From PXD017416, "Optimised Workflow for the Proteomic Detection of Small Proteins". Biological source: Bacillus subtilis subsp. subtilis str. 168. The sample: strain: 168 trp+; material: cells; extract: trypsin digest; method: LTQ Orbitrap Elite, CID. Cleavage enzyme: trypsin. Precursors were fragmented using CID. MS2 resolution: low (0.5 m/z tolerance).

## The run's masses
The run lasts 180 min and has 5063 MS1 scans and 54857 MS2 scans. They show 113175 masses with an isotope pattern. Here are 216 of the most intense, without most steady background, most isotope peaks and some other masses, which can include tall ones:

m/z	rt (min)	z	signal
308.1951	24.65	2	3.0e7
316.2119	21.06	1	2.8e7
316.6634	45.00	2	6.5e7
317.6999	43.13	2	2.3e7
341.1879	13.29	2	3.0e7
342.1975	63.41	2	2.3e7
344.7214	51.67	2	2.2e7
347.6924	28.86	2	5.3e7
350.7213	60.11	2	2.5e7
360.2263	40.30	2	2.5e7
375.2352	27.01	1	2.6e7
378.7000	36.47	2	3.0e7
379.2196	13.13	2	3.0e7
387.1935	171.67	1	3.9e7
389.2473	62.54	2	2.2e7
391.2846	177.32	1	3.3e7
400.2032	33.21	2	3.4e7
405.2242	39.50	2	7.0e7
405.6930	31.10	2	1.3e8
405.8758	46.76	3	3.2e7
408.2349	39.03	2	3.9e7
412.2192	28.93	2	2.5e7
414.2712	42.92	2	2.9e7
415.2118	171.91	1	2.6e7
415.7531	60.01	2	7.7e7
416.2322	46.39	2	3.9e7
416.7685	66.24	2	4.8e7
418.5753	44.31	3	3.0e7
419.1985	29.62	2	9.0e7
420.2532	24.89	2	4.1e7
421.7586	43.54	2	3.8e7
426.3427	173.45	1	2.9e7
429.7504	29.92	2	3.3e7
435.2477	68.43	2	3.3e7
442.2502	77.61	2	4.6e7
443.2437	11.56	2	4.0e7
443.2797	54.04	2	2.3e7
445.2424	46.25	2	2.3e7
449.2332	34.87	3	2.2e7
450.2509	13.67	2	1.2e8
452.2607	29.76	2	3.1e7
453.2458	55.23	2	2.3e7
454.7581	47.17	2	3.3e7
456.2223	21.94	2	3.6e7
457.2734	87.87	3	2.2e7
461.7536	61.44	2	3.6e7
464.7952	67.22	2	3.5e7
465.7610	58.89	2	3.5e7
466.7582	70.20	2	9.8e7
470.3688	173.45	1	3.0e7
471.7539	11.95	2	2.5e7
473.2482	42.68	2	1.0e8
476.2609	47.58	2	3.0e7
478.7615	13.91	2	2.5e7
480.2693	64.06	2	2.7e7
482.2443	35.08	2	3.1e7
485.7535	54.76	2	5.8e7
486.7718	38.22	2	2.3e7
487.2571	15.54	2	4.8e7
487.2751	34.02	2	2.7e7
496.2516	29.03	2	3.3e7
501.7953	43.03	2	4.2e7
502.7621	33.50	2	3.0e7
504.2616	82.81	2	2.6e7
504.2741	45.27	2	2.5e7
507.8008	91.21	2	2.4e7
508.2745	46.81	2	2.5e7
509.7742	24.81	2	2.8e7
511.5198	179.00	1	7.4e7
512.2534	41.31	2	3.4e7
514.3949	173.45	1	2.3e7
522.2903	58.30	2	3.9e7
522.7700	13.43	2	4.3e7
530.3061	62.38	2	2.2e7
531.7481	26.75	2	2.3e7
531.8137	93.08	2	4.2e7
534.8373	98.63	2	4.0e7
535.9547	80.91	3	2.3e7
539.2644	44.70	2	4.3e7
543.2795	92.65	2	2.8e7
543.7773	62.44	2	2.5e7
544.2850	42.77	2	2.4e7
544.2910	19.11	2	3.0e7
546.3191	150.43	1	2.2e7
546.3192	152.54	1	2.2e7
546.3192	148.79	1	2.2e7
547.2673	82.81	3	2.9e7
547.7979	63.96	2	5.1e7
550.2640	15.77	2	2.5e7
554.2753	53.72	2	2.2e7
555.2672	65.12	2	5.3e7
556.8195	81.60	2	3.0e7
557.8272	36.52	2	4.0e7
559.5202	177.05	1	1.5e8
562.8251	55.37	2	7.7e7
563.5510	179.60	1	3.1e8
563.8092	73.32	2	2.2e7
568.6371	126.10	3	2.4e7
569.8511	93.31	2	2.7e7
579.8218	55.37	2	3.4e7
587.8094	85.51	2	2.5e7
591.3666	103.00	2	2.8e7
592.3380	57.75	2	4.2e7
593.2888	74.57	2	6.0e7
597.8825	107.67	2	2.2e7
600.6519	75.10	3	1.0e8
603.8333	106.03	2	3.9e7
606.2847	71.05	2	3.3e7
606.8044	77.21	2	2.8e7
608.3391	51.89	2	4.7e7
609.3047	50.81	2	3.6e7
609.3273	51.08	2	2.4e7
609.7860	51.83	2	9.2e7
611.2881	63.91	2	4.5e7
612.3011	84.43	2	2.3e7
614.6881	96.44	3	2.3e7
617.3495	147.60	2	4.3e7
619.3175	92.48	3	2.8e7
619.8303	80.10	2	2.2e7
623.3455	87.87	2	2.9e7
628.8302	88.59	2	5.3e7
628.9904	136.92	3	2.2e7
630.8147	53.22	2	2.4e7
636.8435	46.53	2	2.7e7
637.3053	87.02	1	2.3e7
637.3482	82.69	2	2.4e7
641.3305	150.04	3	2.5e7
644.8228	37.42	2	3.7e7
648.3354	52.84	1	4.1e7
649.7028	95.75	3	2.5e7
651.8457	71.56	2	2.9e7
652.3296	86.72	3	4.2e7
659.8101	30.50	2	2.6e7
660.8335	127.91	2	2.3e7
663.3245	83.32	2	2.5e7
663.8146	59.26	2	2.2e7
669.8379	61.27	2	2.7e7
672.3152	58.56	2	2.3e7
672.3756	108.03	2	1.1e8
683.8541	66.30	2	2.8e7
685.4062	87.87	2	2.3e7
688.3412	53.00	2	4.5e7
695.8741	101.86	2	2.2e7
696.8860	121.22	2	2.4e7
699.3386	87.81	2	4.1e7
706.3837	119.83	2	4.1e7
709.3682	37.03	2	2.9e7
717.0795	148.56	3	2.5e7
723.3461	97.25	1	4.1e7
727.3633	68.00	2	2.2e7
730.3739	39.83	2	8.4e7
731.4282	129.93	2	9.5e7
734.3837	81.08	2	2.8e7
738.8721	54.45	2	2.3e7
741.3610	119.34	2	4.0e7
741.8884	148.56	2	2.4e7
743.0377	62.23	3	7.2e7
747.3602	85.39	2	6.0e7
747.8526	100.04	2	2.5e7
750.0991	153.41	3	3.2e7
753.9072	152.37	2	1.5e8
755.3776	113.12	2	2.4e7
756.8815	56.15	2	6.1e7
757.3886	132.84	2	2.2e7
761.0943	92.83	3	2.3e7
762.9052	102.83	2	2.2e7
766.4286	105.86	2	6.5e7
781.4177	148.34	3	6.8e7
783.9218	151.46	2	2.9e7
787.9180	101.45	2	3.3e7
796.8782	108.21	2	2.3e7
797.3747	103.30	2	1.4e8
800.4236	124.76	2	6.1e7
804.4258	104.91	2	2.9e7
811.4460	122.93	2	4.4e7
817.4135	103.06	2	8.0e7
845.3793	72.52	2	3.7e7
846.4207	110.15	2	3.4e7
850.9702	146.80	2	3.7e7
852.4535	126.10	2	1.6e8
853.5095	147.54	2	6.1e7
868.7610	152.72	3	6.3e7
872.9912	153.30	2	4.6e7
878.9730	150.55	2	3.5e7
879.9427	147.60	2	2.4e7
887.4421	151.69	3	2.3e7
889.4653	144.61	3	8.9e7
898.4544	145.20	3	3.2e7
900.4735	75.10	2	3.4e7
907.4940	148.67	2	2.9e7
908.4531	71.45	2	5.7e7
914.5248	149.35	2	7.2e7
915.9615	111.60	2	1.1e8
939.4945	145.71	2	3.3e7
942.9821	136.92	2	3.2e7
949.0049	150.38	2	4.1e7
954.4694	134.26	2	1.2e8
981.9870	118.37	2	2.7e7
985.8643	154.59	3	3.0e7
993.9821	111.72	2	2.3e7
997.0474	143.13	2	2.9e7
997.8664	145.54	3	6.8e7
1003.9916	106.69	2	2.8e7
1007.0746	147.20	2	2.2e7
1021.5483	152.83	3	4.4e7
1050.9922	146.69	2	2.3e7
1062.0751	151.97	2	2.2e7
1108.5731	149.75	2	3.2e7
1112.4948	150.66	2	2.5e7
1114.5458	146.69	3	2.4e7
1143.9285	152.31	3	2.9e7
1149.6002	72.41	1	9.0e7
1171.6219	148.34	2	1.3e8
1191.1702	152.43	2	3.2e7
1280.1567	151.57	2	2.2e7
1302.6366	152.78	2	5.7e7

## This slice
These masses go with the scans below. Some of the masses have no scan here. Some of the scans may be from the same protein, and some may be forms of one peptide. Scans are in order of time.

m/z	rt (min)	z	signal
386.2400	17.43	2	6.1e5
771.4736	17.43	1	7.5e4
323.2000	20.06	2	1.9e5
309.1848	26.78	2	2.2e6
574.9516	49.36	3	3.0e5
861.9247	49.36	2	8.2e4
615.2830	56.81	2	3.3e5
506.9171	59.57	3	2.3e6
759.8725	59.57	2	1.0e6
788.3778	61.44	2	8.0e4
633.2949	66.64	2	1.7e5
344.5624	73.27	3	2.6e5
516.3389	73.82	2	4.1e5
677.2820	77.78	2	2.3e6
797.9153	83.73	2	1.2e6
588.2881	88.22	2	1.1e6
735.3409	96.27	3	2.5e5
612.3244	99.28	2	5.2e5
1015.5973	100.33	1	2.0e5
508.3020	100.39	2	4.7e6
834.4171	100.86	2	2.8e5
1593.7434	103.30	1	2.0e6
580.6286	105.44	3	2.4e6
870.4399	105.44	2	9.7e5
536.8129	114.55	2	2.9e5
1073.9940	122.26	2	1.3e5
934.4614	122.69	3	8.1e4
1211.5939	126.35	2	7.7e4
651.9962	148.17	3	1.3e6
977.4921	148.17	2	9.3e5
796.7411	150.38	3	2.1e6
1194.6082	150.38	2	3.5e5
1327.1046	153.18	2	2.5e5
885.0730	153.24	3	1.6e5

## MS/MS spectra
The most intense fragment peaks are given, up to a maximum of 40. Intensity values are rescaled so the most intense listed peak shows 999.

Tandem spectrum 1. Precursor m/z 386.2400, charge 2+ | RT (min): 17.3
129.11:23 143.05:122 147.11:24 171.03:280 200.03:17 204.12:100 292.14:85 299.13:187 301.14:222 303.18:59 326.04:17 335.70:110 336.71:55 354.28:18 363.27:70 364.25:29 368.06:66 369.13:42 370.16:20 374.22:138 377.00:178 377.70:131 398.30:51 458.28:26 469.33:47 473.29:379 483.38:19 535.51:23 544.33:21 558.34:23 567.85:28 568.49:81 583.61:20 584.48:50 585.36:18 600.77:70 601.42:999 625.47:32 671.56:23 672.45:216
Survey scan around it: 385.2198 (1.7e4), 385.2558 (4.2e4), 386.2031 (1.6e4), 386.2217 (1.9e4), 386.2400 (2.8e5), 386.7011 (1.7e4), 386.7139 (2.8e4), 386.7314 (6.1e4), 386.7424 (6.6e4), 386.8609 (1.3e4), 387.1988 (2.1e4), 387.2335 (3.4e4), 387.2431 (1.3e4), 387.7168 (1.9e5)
Ion assignments: y1-H2O (129.11), a2 (143.05), y1 (147.11), b2 (171.03), y2 (204.12), b3 (299.13), y6^2 (301.14), y3 (303.18), y4 (374.22), b4 (398.30), b5 (469.33), y5 (473.29), b6 (568.49), y6 (601.42), b7 (625.47), y7 (672.45)
Top candidate: VAQVAVGK, high

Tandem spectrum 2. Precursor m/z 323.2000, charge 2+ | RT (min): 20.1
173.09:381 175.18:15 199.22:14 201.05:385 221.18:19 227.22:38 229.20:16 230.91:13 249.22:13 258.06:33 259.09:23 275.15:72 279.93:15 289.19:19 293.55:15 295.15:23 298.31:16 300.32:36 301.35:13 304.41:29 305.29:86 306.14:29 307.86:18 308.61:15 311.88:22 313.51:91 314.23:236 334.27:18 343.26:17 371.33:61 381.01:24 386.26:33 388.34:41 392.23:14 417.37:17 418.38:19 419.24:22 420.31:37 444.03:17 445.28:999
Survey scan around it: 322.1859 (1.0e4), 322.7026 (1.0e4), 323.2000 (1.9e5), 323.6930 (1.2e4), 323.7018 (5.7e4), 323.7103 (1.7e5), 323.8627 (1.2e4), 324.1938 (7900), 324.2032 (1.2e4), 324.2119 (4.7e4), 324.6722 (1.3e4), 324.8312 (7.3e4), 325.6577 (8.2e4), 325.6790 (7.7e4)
Ion assignments: a2 (173.09), b2 (201.05), y3 (275.15), b3 (300.32), prec-H2O^2 (314.23), b4 (371.33), y5 (445.28)
Top candidate: LSVAGAK, low

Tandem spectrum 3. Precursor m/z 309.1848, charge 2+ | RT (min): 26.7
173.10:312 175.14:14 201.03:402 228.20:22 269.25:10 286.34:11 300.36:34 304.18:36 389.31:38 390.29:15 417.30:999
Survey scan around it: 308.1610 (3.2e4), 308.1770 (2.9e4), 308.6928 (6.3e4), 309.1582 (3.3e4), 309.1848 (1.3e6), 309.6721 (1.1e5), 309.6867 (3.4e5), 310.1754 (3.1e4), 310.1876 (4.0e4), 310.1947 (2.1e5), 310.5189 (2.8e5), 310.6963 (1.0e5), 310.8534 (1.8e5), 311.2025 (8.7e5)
Ion assignments: none
Top candidate: unassigned

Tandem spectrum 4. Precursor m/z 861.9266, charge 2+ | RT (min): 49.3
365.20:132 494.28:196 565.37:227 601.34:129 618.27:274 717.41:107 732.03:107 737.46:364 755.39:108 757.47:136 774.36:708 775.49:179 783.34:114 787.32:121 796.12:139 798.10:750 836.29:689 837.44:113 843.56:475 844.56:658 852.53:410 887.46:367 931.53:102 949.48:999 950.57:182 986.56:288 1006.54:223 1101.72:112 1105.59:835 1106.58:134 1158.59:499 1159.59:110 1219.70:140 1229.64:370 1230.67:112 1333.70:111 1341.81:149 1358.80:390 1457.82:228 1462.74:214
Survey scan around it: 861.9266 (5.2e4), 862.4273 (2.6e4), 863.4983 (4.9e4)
Ion assignments: b4 (365.20), b5 (494.28), b6 (565.37), y5-NH3 or b13-H2O^2 (601.34), y5 (618.27), y6 (717.41), b15^2 (732.03), b8 (737.46), y7-NH3 (757.47), y7 (774.36), y7 M+1 (775.49), b16^2 (796.12), y15^2 (798.10), b9 (836.29), b9 M+1 (837.44), prec-H2O^2 (852.53), y8 (887.46), b10-H2O (931.53), b10 (949.48), b10 M+1 (950.57), y9 (986.56), b11 (1006.54), y10 (1101.72), b12 (1105.59), b12 M+1 (1106.58), y11 (1158.59), y11 M+1 (1159.59), b13 (1219.70), y12 (1229.64), y12 M+1 (1230.67), b14 (1333.70), y13 (1358.80), y14 (1457.82), b15 (1462.74)
Top candidate: GAHVEAGDVLGVNNEKN, high

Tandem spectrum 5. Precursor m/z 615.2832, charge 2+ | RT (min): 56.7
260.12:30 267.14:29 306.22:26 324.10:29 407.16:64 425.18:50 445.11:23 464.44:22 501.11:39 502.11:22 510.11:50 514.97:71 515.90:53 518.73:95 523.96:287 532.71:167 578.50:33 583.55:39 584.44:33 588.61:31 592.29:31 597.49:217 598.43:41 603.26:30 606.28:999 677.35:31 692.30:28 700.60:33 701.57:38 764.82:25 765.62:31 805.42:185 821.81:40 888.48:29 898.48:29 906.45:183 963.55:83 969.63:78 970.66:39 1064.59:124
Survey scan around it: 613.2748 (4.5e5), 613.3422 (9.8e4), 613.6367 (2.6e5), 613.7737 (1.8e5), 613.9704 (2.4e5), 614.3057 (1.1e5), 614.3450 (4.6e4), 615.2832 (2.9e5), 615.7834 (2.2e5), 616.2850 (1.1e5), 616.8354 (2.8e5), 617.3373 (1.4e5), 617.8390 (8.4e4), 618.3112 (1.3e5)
Ion assignments: y2 (267.14), y3-H2O (306.22), y3 (324.10), y4 (425.18), b9-H2O^2 (523.96), b9^2 (532.71), prec-H2O^2 (606.28), b5 (692.30), b6 (805.42), b7-H2O (888.48), b7 (906.45), b8 (963.55), b9 (1064.59)
Top candidate: YYHNNLTGTF, high

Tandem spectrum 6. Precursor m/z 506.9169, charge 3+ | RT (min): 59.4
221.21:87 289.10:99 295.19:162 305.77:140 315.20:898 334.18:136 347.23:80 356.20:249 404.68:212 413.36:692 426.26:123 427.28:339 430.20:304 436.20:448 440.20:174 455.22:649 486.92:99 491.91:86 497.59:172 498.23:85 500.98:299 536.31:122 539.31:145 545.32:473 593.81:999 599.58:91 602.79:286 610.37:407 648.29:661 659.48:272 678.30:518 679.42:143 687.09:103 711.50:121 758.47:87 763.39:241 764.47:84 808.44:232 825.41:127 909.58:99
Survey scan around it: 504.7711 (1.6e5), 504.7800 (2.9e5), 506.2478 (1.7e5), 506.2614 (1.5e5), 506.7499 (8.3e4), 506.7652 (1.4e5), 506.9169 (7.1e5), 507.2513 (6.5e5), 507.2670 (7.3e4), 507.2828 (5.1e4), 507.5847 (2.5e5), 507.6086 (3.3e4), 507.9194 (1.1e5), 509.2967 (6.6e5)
Ion assignments: b6^2 (305.77), y3 (315.20), b7-H2O^2 (347.23), b7^2 (356.20), y7^2 (404.68), b4 (426.26), b8-H2O^2 (427.28), y4 (430.20), b8^2 (436.20), y8^2 (455.22), b10-H2O^2 (536.31), b5 (539.31), b10^2 (545.32), b11-H2O^2 (593.81), b11^2 (602.79), b6 (610.37), y6 (648.29), b13^2 (687.09), b7 (711.50), y7 (808.44)
Top candidate: RPGDIATC(+57.02)FADPAK, high

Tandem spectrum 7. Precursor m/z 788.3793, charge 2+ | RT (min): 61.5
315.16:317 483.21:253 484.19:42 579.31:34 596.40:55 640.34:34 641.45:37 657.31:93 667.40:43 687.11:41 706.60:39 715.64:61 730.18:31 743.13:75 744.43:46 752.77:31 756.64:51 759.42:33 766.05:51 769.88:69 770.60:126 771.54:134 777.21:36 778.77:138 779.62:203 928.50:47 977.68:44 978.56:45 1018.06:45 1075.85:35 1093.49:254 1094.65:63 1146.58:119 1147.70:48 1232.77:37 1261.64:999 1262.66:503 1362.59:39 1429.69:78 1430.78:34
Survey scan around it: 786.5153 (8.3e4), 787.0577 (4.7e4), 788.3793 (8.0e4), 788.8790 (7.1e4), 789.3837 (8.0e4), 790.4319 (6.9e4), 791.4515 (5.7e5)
Relative to scan 6, this peptide measures about 57.02 Da heavier. Shared peaks include that scan's y3. Moved by the same mass: scan 6's b4 to 483.21, b5 to 596.40, b6 to 667.40.
Ion assignments: y3 (315.16), b4 (483.21), b5-NH3 (579.31), b5 (596.40), b6 (667.40), prec-H2O^2 (779.62), b8 (928.50), y10 (1093.49), y10 M+1 (1094.65), b10 (1146.58), b10 M+1 (1147.70), b11 (1261.64), b11 M+1 (1262.66), y13 (1362.59), b13 (1429.69), b13 M+1 (1430.78)
Top candidate: (+57.02)-RPGDIATC(+57.02)FADPAK, medium

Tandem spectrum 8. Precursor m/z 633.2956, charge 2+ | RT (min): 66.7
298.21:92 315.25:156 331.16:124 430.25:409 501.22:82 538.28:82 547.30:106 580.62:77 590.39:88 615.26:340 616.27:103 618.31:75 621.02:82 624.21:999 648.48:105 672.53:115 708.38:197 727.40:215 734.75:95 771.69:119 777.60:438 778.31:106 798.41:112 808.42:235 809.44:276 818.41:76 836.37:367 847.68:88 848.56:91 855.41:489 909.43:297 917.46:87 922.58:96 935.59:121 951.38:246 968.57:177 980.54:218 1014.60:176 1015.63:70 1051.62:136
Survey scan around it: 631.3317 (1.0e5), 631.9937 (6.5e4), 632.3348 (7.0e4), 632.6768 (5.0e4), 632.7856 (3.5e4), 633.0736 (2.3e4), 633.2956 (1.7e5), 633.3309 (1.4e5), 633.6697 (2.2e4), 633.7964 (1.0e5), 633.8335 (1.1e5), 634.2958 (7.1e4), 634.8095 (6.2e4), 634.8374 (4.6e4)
Against scan 6, the neutral mass is about 253.15 Da lighter. The peaks in common include scan 6's y3, y4, y6 and y7.
Ion assignments: y3-NH3 (298.21), y3 (315.25), y4 (430.25), y5 (501.22), y10^2 (547.30), b6 (618.31), prec-H2O^2 (624.21), y6 (648.48), y7 (808.42), b8-H2O (818.41), b8 (836.37), y8 (909.43), b9 (951.38), y9 (980.54)
Top candidate: GDIATC(+57.02)FADPAK, high

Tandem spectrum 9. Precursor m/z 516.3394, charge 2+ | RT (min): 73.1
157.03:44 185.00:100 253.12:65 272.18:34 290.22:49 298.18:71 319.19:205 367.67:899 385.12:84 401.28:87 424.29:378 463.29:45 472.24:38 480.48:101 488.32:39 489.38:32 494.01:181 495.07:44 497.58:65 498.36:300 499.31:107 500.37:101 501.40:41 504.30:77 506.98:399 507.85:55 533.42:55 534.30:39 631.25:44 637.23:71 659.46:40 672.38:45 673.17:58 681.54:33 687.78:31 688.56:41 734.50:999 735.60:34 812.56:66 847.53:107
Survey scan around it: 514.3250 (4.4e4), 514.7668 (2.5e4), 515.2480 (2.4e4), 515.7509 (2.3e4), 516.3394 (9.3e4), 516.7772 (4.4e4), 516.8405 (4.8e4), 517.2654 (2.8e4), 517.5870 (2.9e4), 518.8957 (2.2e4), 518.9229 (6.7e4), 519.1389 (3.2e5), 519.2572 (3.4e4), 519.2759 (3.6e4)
Ion assignments: b2 (185.00), b3 (298.18), y5^2 (319.19), y6^2 (367.67), y3 (401.28), y7^2 (424.29), y4 (500.37), y4 M+1 (501.40), a5 (504.30), prec-H2O^2 (506.98), b6 (631.25), y6 (734.50), y6 M+1 (735.60), y7 (847.53)
Top candidate: ALLPHVLLR, high

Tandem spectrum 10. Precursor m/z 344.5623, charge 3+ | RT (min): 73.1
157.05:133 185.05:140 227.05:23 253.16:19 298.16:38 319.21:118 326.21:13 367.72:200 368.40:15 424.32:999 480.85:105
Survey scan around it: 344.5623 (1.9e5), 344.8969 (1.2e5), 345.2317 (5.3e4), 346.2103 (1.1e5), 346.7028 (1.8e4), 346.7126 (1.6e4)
Same neutral mass as scan 9, at another charge and at about the same time. Recurring here: that scan's b2, b3, y5^2, y6^2 and y7^2.
Ion assignments: a2 or y1-H2O (157.05), b2 (185.05), b3 (298.16), y5^2 (319.21), y6^2 (367.72), y7^2 (424.32), y8^2 (480.85)
Top candidate: ALLPHVLLR, high

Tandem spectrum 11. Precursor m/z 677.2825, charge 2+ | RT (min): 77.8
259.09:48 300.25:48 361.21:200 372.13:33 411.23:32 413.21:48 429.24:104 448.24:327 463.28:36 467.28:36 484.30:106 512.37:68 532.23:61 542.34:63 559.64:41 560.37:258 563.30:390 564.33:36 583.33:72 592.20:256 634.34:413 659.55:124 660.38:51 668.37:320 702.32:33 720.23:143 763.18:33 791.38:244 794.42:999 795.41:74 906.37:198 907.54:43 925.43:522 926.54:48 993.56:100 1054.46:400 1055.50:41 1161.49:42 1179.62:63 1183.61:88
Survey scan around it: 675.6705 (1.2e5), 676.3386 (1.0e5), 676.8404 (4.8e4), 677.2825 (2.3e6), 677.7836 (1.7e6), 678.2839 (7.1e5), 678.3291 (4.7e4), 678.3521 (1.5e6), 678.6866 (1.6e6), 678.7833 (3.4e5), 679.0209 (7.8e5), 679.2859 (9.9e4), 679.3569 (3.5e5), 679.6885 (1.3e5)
Ion assignments: b3 (300.25), y2 (361.21), b4-H2O (411.23), b4 (429.24), y3 (448.24), y7^2 (463.28), a5 (532.23), b5-H2O (542.34), b5 (560.37), y4 (563.30), y4 M+1 (564.33), y9-H2O^2 (583.33), y9^2 (592.20), y5 (634.34), prec-H2O^2 (668.37), b6-H2O (702.32), b6 (720.23), b7 (791.38), y6 (794.42), y6 M+1 (795.41), b8 (906.37), y7 (925.43), y7 M+1 (926.54), b9 (993.56), y8 (1054.46), y8 M+1 (1055.50), b10-H2O (1161.49), b10 (1179.62), y9 (1183.61)
Top candidate: GLEEMC(+57.02)ADSWR, high

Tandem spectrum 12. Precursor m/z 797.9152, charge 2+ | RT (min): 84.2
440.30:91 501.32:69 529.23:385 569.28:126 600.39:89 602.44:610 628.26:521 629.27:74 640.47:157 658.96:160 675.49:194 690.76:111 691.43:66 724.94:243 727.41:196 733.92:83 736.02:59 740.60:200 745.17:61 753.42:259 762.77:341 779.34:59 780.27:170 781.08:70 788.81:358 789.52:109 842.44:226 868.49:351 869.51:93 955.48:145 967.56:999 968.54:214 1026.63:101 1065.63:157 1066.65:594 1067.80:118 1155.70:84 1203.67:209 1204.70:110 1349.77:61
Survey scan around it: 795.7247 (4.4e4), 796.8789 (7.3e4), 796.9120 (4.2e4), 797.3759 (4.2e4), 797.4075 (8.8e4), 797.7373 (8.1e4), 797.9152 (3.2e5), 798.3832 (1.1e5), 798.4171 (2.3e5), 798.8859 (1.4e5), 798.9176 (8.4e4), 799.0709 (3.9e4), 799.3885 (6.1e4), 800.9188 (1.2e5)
Ion assignments: y4 (440.30), a4 (501.32), b4 (529.23), y5 (569.28), a5 (600.39), y11^2 (602.44), b5 (628.26), b5 M+1 (629.27), y6 (640.47), y12^2 (658.96), b12^2 (675.49), b13^2 (724.94), b6 (727.41), y13^2 (740.60), y7 (753.42), prec-H2O^2 (788.81), b7 (842.44), y8 (868.49), y8 M+1 (869.51), b8 (955.48), y9 (967.56), y9 M+1 (968.54), b9 (1026.63), y10 (1066.65), y10 M+1 (1067.80), b10 (1155.70), y11 (1203.67), y11 M+1 (1204.70), b12 (1349.77)
Top candidate: DYIHVVDLAEGHVK, high

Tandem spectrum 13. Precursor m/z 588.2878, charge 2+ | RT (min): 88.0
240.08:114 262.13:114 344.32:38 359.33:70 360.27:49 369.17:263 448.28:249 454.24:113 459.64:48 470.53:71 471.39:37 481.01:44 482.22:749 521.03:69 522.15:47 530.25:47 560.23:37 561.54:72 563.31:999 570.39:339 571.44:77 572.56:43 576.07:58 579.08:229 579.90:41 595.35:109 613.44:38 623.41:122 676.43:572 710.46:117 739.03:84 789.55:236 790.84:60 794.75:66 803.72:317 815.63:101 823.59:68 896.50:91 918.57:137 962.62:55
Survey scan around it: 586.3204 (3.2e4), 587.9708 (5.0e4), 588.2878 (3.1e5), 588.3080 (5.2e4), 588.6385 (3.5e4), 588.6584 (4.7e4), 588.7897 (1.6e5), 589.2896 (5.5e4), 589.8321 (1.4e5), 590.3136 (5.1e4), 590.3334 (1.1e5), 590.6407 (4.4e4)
Ion assignments: b2-H2O (240.08), y2 (262.13), a3 (359.33), b3-H2O (369.17), y3 (448.28), b4-H2O (482.22), y4 (563.31), b5-H2O (595.35), b5 (613.44), y5 (676.43), b6-H2O (710.46), y6 (789.55), b7-H2O (896.50), y7 (918.57)
Top candidate: EQELLDWSR, high

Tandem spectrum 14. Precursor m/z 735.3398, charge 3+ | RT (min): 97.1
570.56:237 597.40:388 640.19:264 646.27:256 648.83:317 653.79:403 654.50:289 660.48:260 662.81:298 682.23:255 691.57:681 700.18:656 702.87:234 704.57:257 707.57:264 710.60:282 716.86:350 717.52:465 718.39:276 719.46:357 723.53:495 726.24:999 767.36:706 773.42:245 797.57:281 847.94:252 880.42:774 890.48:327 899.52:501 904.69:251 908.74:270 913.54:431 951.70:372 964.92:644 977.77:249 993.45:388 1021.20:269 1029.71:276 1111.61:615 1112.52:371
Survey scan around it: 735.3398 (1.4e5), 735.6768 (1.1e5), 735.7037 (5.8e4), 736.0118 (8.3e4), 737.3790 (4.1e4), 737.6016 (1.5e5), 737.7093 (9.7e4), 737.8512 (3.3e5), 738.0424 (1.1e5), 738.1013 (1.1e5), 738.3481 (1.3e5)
Ion assignments: b11^2 (662.81), y12^2 (700.18), b12-H2O^2 (710.60), b12^2 (719.46), y6 (767.36), y7 (880.42), b15^2 (899.52), b16^2 (964.92), y8 (993.45), y17^2 (1021.20), b17^2 (1029.71)
Top candidate: YYHNNLTGTFILC(+57.02)EAMEK, high

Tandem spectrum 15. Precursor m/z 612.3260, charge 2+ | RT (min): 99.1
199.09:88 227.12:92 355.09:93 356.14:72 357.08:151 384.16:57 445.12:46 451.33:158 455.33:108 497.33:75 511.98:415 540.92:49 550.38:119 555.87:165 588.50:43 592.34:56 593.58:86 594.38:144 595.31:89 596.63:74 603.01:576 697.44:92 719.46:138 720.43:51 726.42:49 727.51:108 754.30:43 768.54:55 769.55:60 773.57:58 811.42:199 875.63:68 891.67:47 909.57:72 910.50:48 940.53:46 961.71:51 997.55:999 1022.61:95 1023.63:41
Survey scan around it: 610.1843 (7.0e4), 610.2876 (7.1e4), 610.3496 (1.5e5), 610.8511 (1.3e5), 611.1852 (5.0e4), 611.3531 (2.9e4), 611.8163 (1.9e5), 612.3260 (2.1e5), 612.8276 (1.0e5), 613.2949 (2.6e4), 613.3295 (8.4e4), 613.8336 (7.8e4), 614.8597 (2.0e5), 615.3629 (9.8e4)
Ion assignments: b2 (227.12), y3 (451.33), y4 (550.38), y9^2 (555.87), prec-H2O^2 (603.01), y5 (697.44), b7 (773.57), y6 (811.42), y7 (940.53), y8 (997.55)
Top candidate: ILGENFVFER, high

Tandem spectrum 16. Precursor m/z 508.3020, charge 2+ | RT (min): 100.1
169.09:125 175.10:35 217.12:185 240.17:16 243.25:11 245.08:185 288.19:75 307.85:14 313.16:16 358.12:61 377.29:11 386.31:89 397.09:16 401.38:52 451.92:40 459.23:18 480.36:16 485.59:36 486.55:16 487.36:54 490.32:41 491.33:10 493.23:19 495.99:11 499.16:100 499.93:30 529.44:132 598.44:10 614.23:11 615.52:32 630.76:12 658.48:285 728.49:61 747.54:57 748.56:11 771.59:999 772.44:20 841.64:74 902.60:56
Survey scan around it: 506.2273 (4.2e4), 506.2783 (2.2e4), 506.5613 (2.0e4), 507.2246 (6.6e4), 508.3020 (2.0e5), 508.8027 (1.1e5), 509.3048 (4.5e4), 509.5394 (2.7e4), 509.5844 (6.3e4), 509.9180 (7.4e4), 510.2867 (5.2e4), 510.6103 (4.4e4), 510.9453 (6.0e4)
Ion assignments: y1 (175.10), a2 (217.12), b2 (245.08), y2 (288.19), y6^2 (386.31), y3 (401.38), y7^2 (451.92), b4 (487.36), prec-H2O^2 (499.16), y4 (529.44), b5 (615.52), y5 (658.48), b6 (728.49), y6 (771.59), y6 M+1 (772.44), b7 (841.64), y7 (902.60)
Top candidate: LMLEQILR, high

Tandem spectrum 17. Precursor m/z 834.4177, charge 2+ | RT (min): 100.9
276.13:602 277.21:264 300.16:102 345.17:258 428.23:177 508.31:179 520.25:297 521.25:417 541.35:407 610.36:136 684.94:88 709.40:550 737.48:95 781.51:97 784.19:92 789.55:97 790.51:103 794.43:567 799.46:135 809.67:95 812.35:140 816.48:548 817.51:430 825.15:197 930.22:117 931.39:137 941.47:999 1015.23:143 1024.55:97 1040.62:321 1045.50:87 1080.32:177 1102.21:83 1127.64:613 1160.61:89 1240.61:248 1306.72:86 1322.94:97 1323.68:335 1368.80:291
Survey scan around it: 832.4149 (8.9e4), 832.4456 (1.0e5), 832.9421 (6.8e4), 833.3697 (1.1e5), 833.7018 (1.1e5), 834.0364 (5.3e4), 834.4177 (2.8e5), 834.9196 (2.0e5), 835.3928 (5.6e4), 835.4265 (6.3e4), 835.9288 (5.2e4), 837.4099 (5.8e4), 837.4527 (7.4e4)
Ion assignments: b2 (300.16), y3 (345.17), b3 (428.23), y4 (508.31), y9^2 (521.25), b4 (541.35), b5-H2O (610.36), y12^2 (684.94), b6-H2O (709.40), y6 (737.48), y7 (794.43), b8 (931.39), y8 (941.47), y9 (1040.62), b9 (1045.50), y10 (1127.64), b10 (1160.61), y11 (1240.61), b11-NH3 (1306.72), b11 (1323.68), y12 (1368.80)
Top candidate: (+57.02)-LEQLSVFGNDYPTK, medium

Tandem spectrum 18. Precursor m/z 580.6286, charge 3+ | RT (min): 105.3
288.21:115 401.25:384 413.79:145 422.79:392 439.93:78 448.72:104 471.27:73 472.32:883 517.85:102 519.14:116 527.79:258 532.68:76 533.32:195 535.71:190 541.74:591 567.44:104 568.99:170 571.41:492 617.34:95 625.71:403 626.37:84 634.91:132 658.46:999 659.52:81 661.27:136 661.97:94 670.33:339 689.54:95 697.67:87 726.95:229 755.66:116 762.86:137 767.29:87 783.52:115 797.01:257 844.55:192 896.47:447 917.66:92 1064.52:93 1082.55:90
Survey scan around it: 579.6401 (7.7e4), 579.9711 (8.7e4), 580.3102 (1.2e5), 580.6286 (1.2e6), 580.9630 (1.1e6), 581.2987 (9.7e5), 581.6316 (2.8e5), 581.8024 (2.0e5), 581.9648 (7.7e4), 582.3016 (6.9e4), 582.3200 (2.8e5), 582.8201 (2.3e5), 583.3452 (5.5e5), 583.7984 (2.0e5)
Ion assignments: y2 (288.21), y3 (401.25), y7-H2O^2 (413.79), y7^2 (422.79), b8-H2O^2 (439.93), b8^2 (448.72), y4 (472.32), b9-H2O^2 (532.68), b9^2 (541.74), y5 (571.41), b11-H2O^2 (625.71), b11^2 (634.91), y6 (658.46), y6 M+1 (659.52), b12-H2O^2 (661.27), b12^2 (670.33), b13^2 (726.95), b7 (767.29), b14^2 (783.52), y7 (844.55), b8 (896.47), b9 (1082.55)
Top candidate: DLHTADNEWSVALLR, high

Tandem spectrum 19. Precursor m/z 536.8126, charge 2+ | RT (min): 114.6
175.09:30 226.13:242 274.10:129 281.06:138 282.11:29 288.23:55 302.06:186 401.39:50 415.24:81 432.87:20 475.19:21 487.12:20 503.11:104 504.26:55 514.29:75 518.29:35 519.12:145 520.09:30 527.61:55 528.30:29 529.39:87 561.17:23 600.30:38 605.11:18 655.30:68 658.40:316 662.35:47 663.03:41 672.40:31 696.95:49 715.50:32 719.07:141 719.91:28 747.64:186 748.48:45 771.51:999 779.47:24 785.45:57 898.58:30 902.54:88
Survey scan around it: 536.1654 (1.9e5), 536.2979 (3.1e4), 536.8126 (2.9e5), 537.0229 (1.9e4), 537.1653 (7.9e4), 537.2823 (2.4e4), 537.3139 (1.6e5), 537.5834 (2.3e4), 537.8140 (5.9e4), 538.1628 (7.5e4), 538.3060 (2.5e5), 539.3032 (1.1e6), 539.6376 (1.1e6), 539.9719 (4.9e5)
Against scan 16, the neutral mass is about 57.02 Da heavier. The peaks in common include that scan's y1, y2, y3, y4, y5, y6 and y7. Moved by the same mass: scan 16's b2 to 302.06, b5 to 672.40, b6 to 785.45, b7 to 898.58.
Ion assignments: y1 (175.09), a2 (274.10), y2 (288.23), b2 (302.06), y3 (401.39), b3 (415.24), y4 (529.39), b5-NH3 (655.30), y5 (658.40), b5 (672.40), y6 (771.51), b6 (785.45), b7 (898.58), y7 (902.54)
Top candidate: (+57.02)-LMLEQILR, medium

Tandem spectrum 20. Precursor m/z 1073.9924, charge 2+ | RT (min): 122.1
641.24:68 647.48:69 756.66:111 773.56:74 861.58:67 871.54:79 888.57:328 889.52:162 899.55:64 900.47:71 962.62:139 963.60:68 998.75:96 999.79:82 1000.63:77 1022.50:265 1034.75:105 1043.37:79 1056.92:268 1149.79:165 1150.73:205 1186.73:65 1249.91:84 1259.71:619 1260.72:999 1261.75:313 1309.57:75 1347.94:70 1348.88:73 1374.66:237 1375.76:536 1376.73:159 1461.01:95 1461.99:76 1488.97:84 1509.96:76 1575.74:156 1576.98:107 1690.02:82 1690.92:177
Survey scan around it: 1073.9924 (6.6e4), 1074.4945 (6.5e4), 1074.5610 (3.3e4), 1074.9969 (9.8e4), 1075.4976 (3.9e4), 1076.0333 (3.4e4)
Ion assignments: y5 (647.48), b7 (773.56), y7 (861.58), b8-NH3 (871.54), b8 (888.57), b8 M+1 (889.52), y8 (962.62), y8 M+1 (963.60), y11 (1259.71), y12 (1374.66), y15 (1690.02)
Top candidate: MNVIDSLDPEATDVEDIDR, fairly high

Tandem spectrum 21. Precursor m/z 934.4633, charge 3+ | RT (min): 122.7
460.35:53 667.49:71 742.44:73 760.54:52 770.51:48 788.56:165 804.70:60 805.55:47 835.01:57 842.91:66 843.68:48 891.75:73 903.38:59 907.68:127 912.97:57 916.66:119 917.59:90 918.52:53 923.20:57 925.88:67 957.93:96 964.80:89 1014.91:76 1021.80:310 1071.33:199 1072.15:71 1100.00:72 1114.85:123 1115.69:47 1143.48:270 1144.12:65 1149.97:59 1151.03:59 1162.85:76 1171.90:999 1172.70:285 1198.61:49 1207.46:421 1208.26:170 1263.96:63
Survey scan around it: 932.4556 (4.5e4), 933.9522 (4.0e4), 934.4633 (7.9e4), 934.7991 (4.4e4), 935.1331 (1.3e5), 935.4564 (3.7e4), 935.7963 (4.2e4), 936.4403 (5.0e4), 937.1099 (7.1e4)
Ion assignments: b5 (460.35), b9-H2O (742.44), b9 (760.54), y6 (770.51), y23^3 (842.91), y15^2 (907.68), y16^2 (964.80), y17^2 (1021.80), y18^2 (1071.33), y19^2 (1114.85), y20^2 (1143.48), y21^2 (1171.90), y22^2 (1207.46), y23^2 (1263.96)
Top candidate: GAFLAGGSVNNPETSSYHLEIFSLYK, fairly high

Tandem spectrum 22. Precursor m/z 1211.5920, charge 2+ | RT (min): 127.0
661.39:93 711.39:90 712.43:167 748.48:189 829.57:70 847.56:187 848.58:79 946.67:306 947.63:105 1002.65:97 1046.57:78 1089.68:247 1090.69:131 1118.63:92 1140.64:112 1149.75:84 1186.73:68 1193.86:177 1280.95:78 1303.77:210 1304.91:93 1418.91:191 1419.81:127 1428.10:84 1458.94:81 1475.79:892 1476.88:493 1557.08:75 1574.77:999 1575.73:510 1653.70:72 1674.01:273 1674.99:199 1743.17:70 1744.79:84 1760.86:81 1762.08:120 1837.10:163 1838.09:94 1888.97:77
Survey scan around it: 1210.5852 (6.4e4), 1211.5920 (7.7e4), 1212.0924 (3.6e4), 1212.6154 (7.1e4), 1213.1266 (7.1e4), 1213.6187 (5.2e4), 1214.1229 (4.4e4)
Ion assignments: y6 (661.39), b6 (748.48), b7-H2O (829.57), b7 (847.56), b7 M+1 (848.58), b8 (946.67), b8 M+1 (947.63), y9 (1002.65), y10 (1089.68), b10 (1118.63), y11-H2O (1186.73), y12 (1303.77), y12 M+1 (1304.91), y13 (1418.91), b13 (1419.81), y14 (1475.79), y14 M+1 (1476.88), y15-H2O (1557.08), y15 (1574.77), y15 M+1 (1575.73), y16 (1674.01), y16 M+1 (1674.99), b16 (1760.86), y17 (1837.10), y17 M+1 (1838.09), b17 (1888.97)
Top candidate: DQLDLYVVGDVDSNQVQSAIDK at M+1, fairly high

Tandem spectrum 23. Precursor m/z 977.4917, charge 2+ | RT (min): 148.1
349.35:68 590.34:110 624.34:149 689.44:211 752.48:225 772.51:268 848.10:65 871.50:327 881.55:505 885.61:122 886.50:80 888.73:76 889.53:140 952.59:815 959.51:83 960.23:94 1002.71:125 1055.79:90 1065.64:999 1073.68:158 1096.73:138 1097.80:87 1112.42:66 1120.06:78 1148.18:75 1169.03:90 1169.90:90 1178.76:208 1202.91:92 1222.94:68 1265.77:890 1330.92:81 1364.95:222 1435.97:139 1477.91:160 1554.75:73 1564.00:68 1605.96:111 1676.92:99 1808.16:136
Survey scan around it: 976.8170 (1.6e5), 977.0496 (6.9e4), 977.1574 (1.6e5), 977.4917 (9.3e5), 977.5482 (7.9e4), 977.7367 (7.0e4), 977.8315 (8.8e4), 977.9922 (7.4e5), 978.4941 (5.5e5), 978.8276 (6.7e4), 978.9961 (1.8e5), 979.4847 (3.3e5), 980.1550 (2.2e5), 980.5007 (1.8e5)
Ion assignments: y3 (349.35), b5 (590.34), y5 (624.34), b6 (689.44), y6 (752.48), b8-H2O (871.50), y7 (881.55), b8 (889.53), y8 (952.59), b9 (1002.71), b10-H2O (1055.79), y9 (1065.64), b10 (1073.68), y10 (1178.76), b11 (1202.91), y11 (1265.77), b12 (1330.92), y12 (1364.95), y13 (1435.97), b13 (1477.91), y14 (1564.00), b14 (1605.96), b15 (1676.92), b16 (1808.16)
Top candidate: NFEQAVSIIAEQFQAMK, high

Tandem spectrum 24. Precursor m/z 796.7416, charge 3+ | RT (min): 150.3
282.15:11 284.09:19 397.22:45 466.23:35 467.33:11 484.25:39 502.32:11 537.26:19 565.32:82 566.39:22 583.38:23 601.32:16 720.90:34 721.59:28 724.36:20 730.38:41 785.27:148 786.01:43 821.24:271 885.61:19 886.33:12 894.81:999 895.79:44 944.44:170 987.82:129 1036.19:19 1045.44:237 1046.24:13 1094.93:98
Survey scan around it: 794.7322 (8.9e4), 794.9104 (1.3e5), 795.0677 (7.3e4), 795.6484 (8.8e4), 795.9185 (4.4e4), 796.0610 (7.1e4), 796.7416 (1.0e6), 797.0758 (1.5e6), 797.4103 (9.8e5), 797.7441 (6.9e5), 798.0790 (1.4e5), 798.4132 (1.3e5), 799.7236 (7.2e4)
Ion assignments: b4-H2O (397.22), b5-H2O (484.25), b6-H2O (583.38), b6 (601.32), y13^2 (720.90), y7 or y14^2 (785.27), y15^2 (821.24), y16^2 (894.81), y17^2 (944.44), y18^2 (987.82), b10-NH3 or y19^2 (1045.44), y20^2 (1094.93)
Top candidate: EAVDSVFAENEIEAVIHFAGLK, fairly high

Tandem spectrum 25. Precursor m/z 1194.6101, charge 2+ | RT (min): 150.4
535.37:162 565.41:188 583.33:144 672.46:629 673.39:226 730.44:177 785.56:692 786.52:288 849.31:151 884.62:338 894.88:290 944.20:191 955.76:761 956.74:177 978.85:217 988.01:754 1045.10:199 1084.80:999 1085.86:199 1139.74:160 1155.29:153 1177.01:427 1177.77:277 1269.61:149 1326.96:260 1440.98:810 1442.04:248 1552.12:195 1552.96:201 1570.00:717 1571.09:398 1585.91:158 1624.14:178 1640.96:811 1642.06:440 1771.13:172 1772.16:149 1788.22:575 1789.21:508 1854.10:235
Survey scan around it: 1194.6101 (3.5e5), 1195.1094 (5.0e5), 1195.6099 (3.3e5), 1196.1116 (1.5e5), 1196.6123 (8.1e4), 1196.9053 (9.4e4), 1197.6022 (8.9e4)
Same neutral mass as scan 24, at another charge and at about the same time. The peaks in common include that scan's y16^2, y17^2 and y18^2.
Ion assignments: y5 (535.37), b6-H2O (583.33), y6 (672.46), y6 M+1 (673.39), b7-H2O (730.44), y7 (785.56), y7 M+1 (786.52), y8 (884.62), y16^2 (894.88), y17^2 (944.20), y9 (955.76), y9 M+1 (956.74), y18-H2O^2 (978.85), y18^2 (988.01), y19^2 (1045.10), y10 (1084.80), y10 M+1 (1085.86), y12 (1326.96), y13 (1440.98), y13 M+1 (1442.04), y14 (1570.00), y14 M+1 (1571.09), b15-H2O (1585.91), y15 (1640.96), y15 M+1 (1642.06), y16-NH3 (1771.13), y16-NH3 M+1 (1772.16), y16 (1788.22), y16 M+1 (1789.21), b17 (1854.10)
Top candidate: EAVDSVFAENEIEAVIHFAGLK, high

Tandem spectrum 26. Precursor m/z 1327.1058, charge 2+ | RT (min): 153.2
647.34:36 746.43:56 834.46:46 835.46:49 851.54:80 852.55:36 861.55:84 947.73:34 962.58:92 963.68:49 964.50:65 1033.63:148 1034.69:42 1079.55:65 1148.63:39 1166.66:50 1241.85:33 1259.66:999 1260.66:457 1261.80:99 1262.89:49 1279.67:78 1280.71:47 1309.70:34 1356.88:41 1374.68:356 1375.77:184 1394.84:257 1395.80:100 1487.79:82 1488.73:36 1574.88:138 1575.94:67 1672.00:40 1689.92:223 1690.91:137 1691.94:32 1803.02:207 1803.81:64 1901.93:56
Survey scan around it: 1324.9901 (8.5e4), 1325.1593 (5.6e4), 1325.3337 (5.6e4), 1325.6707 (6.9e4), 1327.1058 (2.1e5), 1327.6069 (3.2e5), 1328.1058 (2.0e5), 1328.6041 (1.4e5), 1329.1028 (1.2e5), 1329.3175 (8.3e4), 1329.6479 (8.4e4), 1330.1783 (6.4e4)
Compared with scan 20, the neutral mass is about 506.23 Da heavier. Recurring here: scan 20's y5, y7, y8, y11, y12 and y15. Shifted by that mass: that scan's b7 to 1279.67 (b11 here), b8 to 1394.84 (b12 here).
Ion assignments: y5 (647.34), y6 (746.43), b7-NH3 (834.46), b7 (851.54), b7 M+1 (852.55), y7 (861.55), y8 (962.58), y8 M+1 (963.68), b8 (964.50), y9 (1033.63), y9 M+1 (1034.69), b9 (1079.55), b10-H2O (1148.63), b10 (1166.66), y11 (1259.66), y11 M+1 (1260.66), b11 (1279.67), b11 M+1 (1280.71), y12 (1374.68), y12 M+1 (1375.77), b12 (1394.84), b12 M+1 (1395.80), y13 (1487.79), y13 M+1 (1488.73), y14 (1574.88), y14 M+1 (1575.94), y15-H2O (1672.00), y15 (1689.92), y15 M+1 (1690.91), y16 (1803.02), y17 (1901.93)
Top candidate: LDMFMNVIDSLDPEATDVEDIDR, high

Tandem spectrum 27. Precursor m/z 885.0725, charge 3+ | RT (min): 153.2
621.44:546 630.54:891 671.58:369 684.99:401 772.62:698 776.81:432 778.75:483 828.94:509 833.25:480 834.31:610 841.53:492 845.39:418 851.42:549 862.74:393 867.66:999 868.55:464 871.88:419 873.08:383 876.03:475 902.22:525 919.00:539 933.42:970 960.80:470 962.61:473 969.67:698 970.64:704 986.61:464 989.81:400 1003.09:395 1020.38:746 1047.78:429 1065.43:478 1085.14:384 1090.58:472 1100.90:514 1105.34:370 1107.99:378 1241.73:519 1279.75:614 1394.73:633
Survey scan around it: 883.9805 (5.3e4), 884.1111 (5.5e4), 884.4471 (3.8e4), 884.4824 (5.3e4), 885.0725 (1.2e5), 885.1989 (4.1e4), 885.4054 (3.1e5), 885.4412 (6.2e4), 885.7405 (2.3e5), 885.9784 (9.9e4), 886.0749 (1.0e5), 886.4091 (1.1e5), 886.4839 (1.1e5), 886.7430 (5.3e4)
Same neutral mass as scan 26, at another charge and at about the same time. The peaks in common include that scan's b7, b11, b12 and y8.
Ion assignments: y11^2 (630.54), y15^2 (845.39), b7 (851.42), y16^2 (902.22), y8 (962.61), b11 (1279.75), b12 (1394.73)
Top candidate: LDMFMNVIDSLDPEATDVEDIDR, low

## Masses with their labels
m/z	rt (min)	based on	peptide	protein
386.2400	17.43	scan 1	VAQVAVGK	galE
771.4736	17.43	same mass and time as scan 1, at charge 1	VAQVAVGK	galE
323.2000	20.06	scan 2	LSVAGAK (only a guess)	fmt, if the peptide is right
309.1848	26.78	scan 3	unknown	-
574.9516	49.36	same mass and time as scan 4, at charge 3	GAHVEAGDVLGVNNEKN	fmt
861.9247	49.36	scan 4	GAHVEAGDVLGVNNEKN	fmt
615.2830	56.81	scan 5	YYHNNLTGTF	galE
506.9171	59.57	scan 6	RPGDIATC(+57.02)FADPAK	galE
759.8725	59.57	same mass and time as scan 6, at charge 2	RPGDIATC(+57.02)FADPAK	galE
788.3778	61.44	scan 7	(+57.02)-RPGDIATC(+57.02)FADPAK (uncertain)	galE, if the peptide is right
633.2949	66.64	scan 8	GDIATC(+57.02)FADPAK	galE
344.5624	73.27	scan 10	ALLPHVLLR	ymfF
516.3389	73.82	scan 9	ALLPHVLLR	ymfF
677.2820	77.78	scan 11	GLEEMC(+57.02)ADSWR	galE
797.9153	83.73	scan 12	DYIHVVDLAEGHVK	galE
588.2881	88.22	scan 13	EQELLDWSR	fmt
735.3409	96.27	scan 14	YYHNNLTGTFILC(+57.02)EAMEK	galE
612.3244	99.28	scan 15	ILGENFVFER	whiA
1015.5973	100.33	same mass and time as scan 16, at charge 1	LMLEQILR	galE
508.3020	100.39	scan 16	LMLEQILR	galE
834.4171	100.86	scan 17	(+57.02)-LEQLSVFGNDYPTK (uncertain)	galE, if the peptide is right
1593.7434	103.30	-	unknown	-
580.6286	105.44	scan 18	DLHTADNEWSVALLR	galE
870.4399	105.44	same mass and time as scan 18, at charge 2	DLHTADNEWSVALLR	galE
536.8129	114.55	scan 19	(+57.02)-LMLEQILR (uncertain)	galE, if the peptide is right
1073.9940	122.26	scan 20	MNVIDSLDPEATDVEDIDR	yfjT
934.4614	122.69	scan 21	GAFLAGGSVNNPETSSYHLEIFSLYK	whiA
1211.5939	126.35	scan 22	DQLDLYVVGDVDSNQVQSAIDK at M+1	ymfF
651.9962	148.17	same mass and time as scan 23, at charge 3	NFEQAVSIIAEQFQAMK	ymfF
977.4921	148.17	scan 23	NFEQAVSIIAEQFQAMK	ymfF
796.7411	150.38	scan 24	EAVDSVFAENEIEAVIHFAGLK	galE
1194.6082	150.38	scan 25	EAVDSVFAENEIEAVIHFAGLK	galE
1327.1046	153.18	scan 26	LDMFMNVIDSLDPEATDVEDIDR	yfjT
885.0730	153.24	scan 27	LDMFMNVIDSLDPEATDVEDIDR (uncertain)	yfjT, if the peptide is right

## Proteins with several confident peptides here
- Scans 1, 5, 6, 8, 11, 12, 14, 16, 18, 24 and 25: 10 peptides of UDP-glucose 4-epimerase (galE, P55180). These scans cover residues 63-84, 96-113, 153-175, 203-210, 231-244, 291-304 and 316-326 of its 339 residues. Scans 7, 17 and 19 may belong here too.
- Scans 4 and 13: 2 peptides of Methionyl-tRNA formyltransferase (fmt, P94463). These scans cover residues 208-216 and 301-317 of its 317 residues. Scan 2 may belong here too.
- Scans 9, 10, 22 and 23: 3 peptides of Probable inactive metalloprotease YmfF (ymfF, O31764). These scans cover residues 46-54, 201-222 and 327-343 of its 426 residues.
- Scans 15 and 21: 2 peptides of Probable cell division protein WhiA (whiA, O06975). These scans cover residues 102-111 and 130-155 of its 316 residues.
- Scans 20 and 26: 2 peptides of Uncharacterized protein YfjT (yfjT, O35041). These scans cover residues 19-41 of its 61 residues. Scan 27 may belong here too.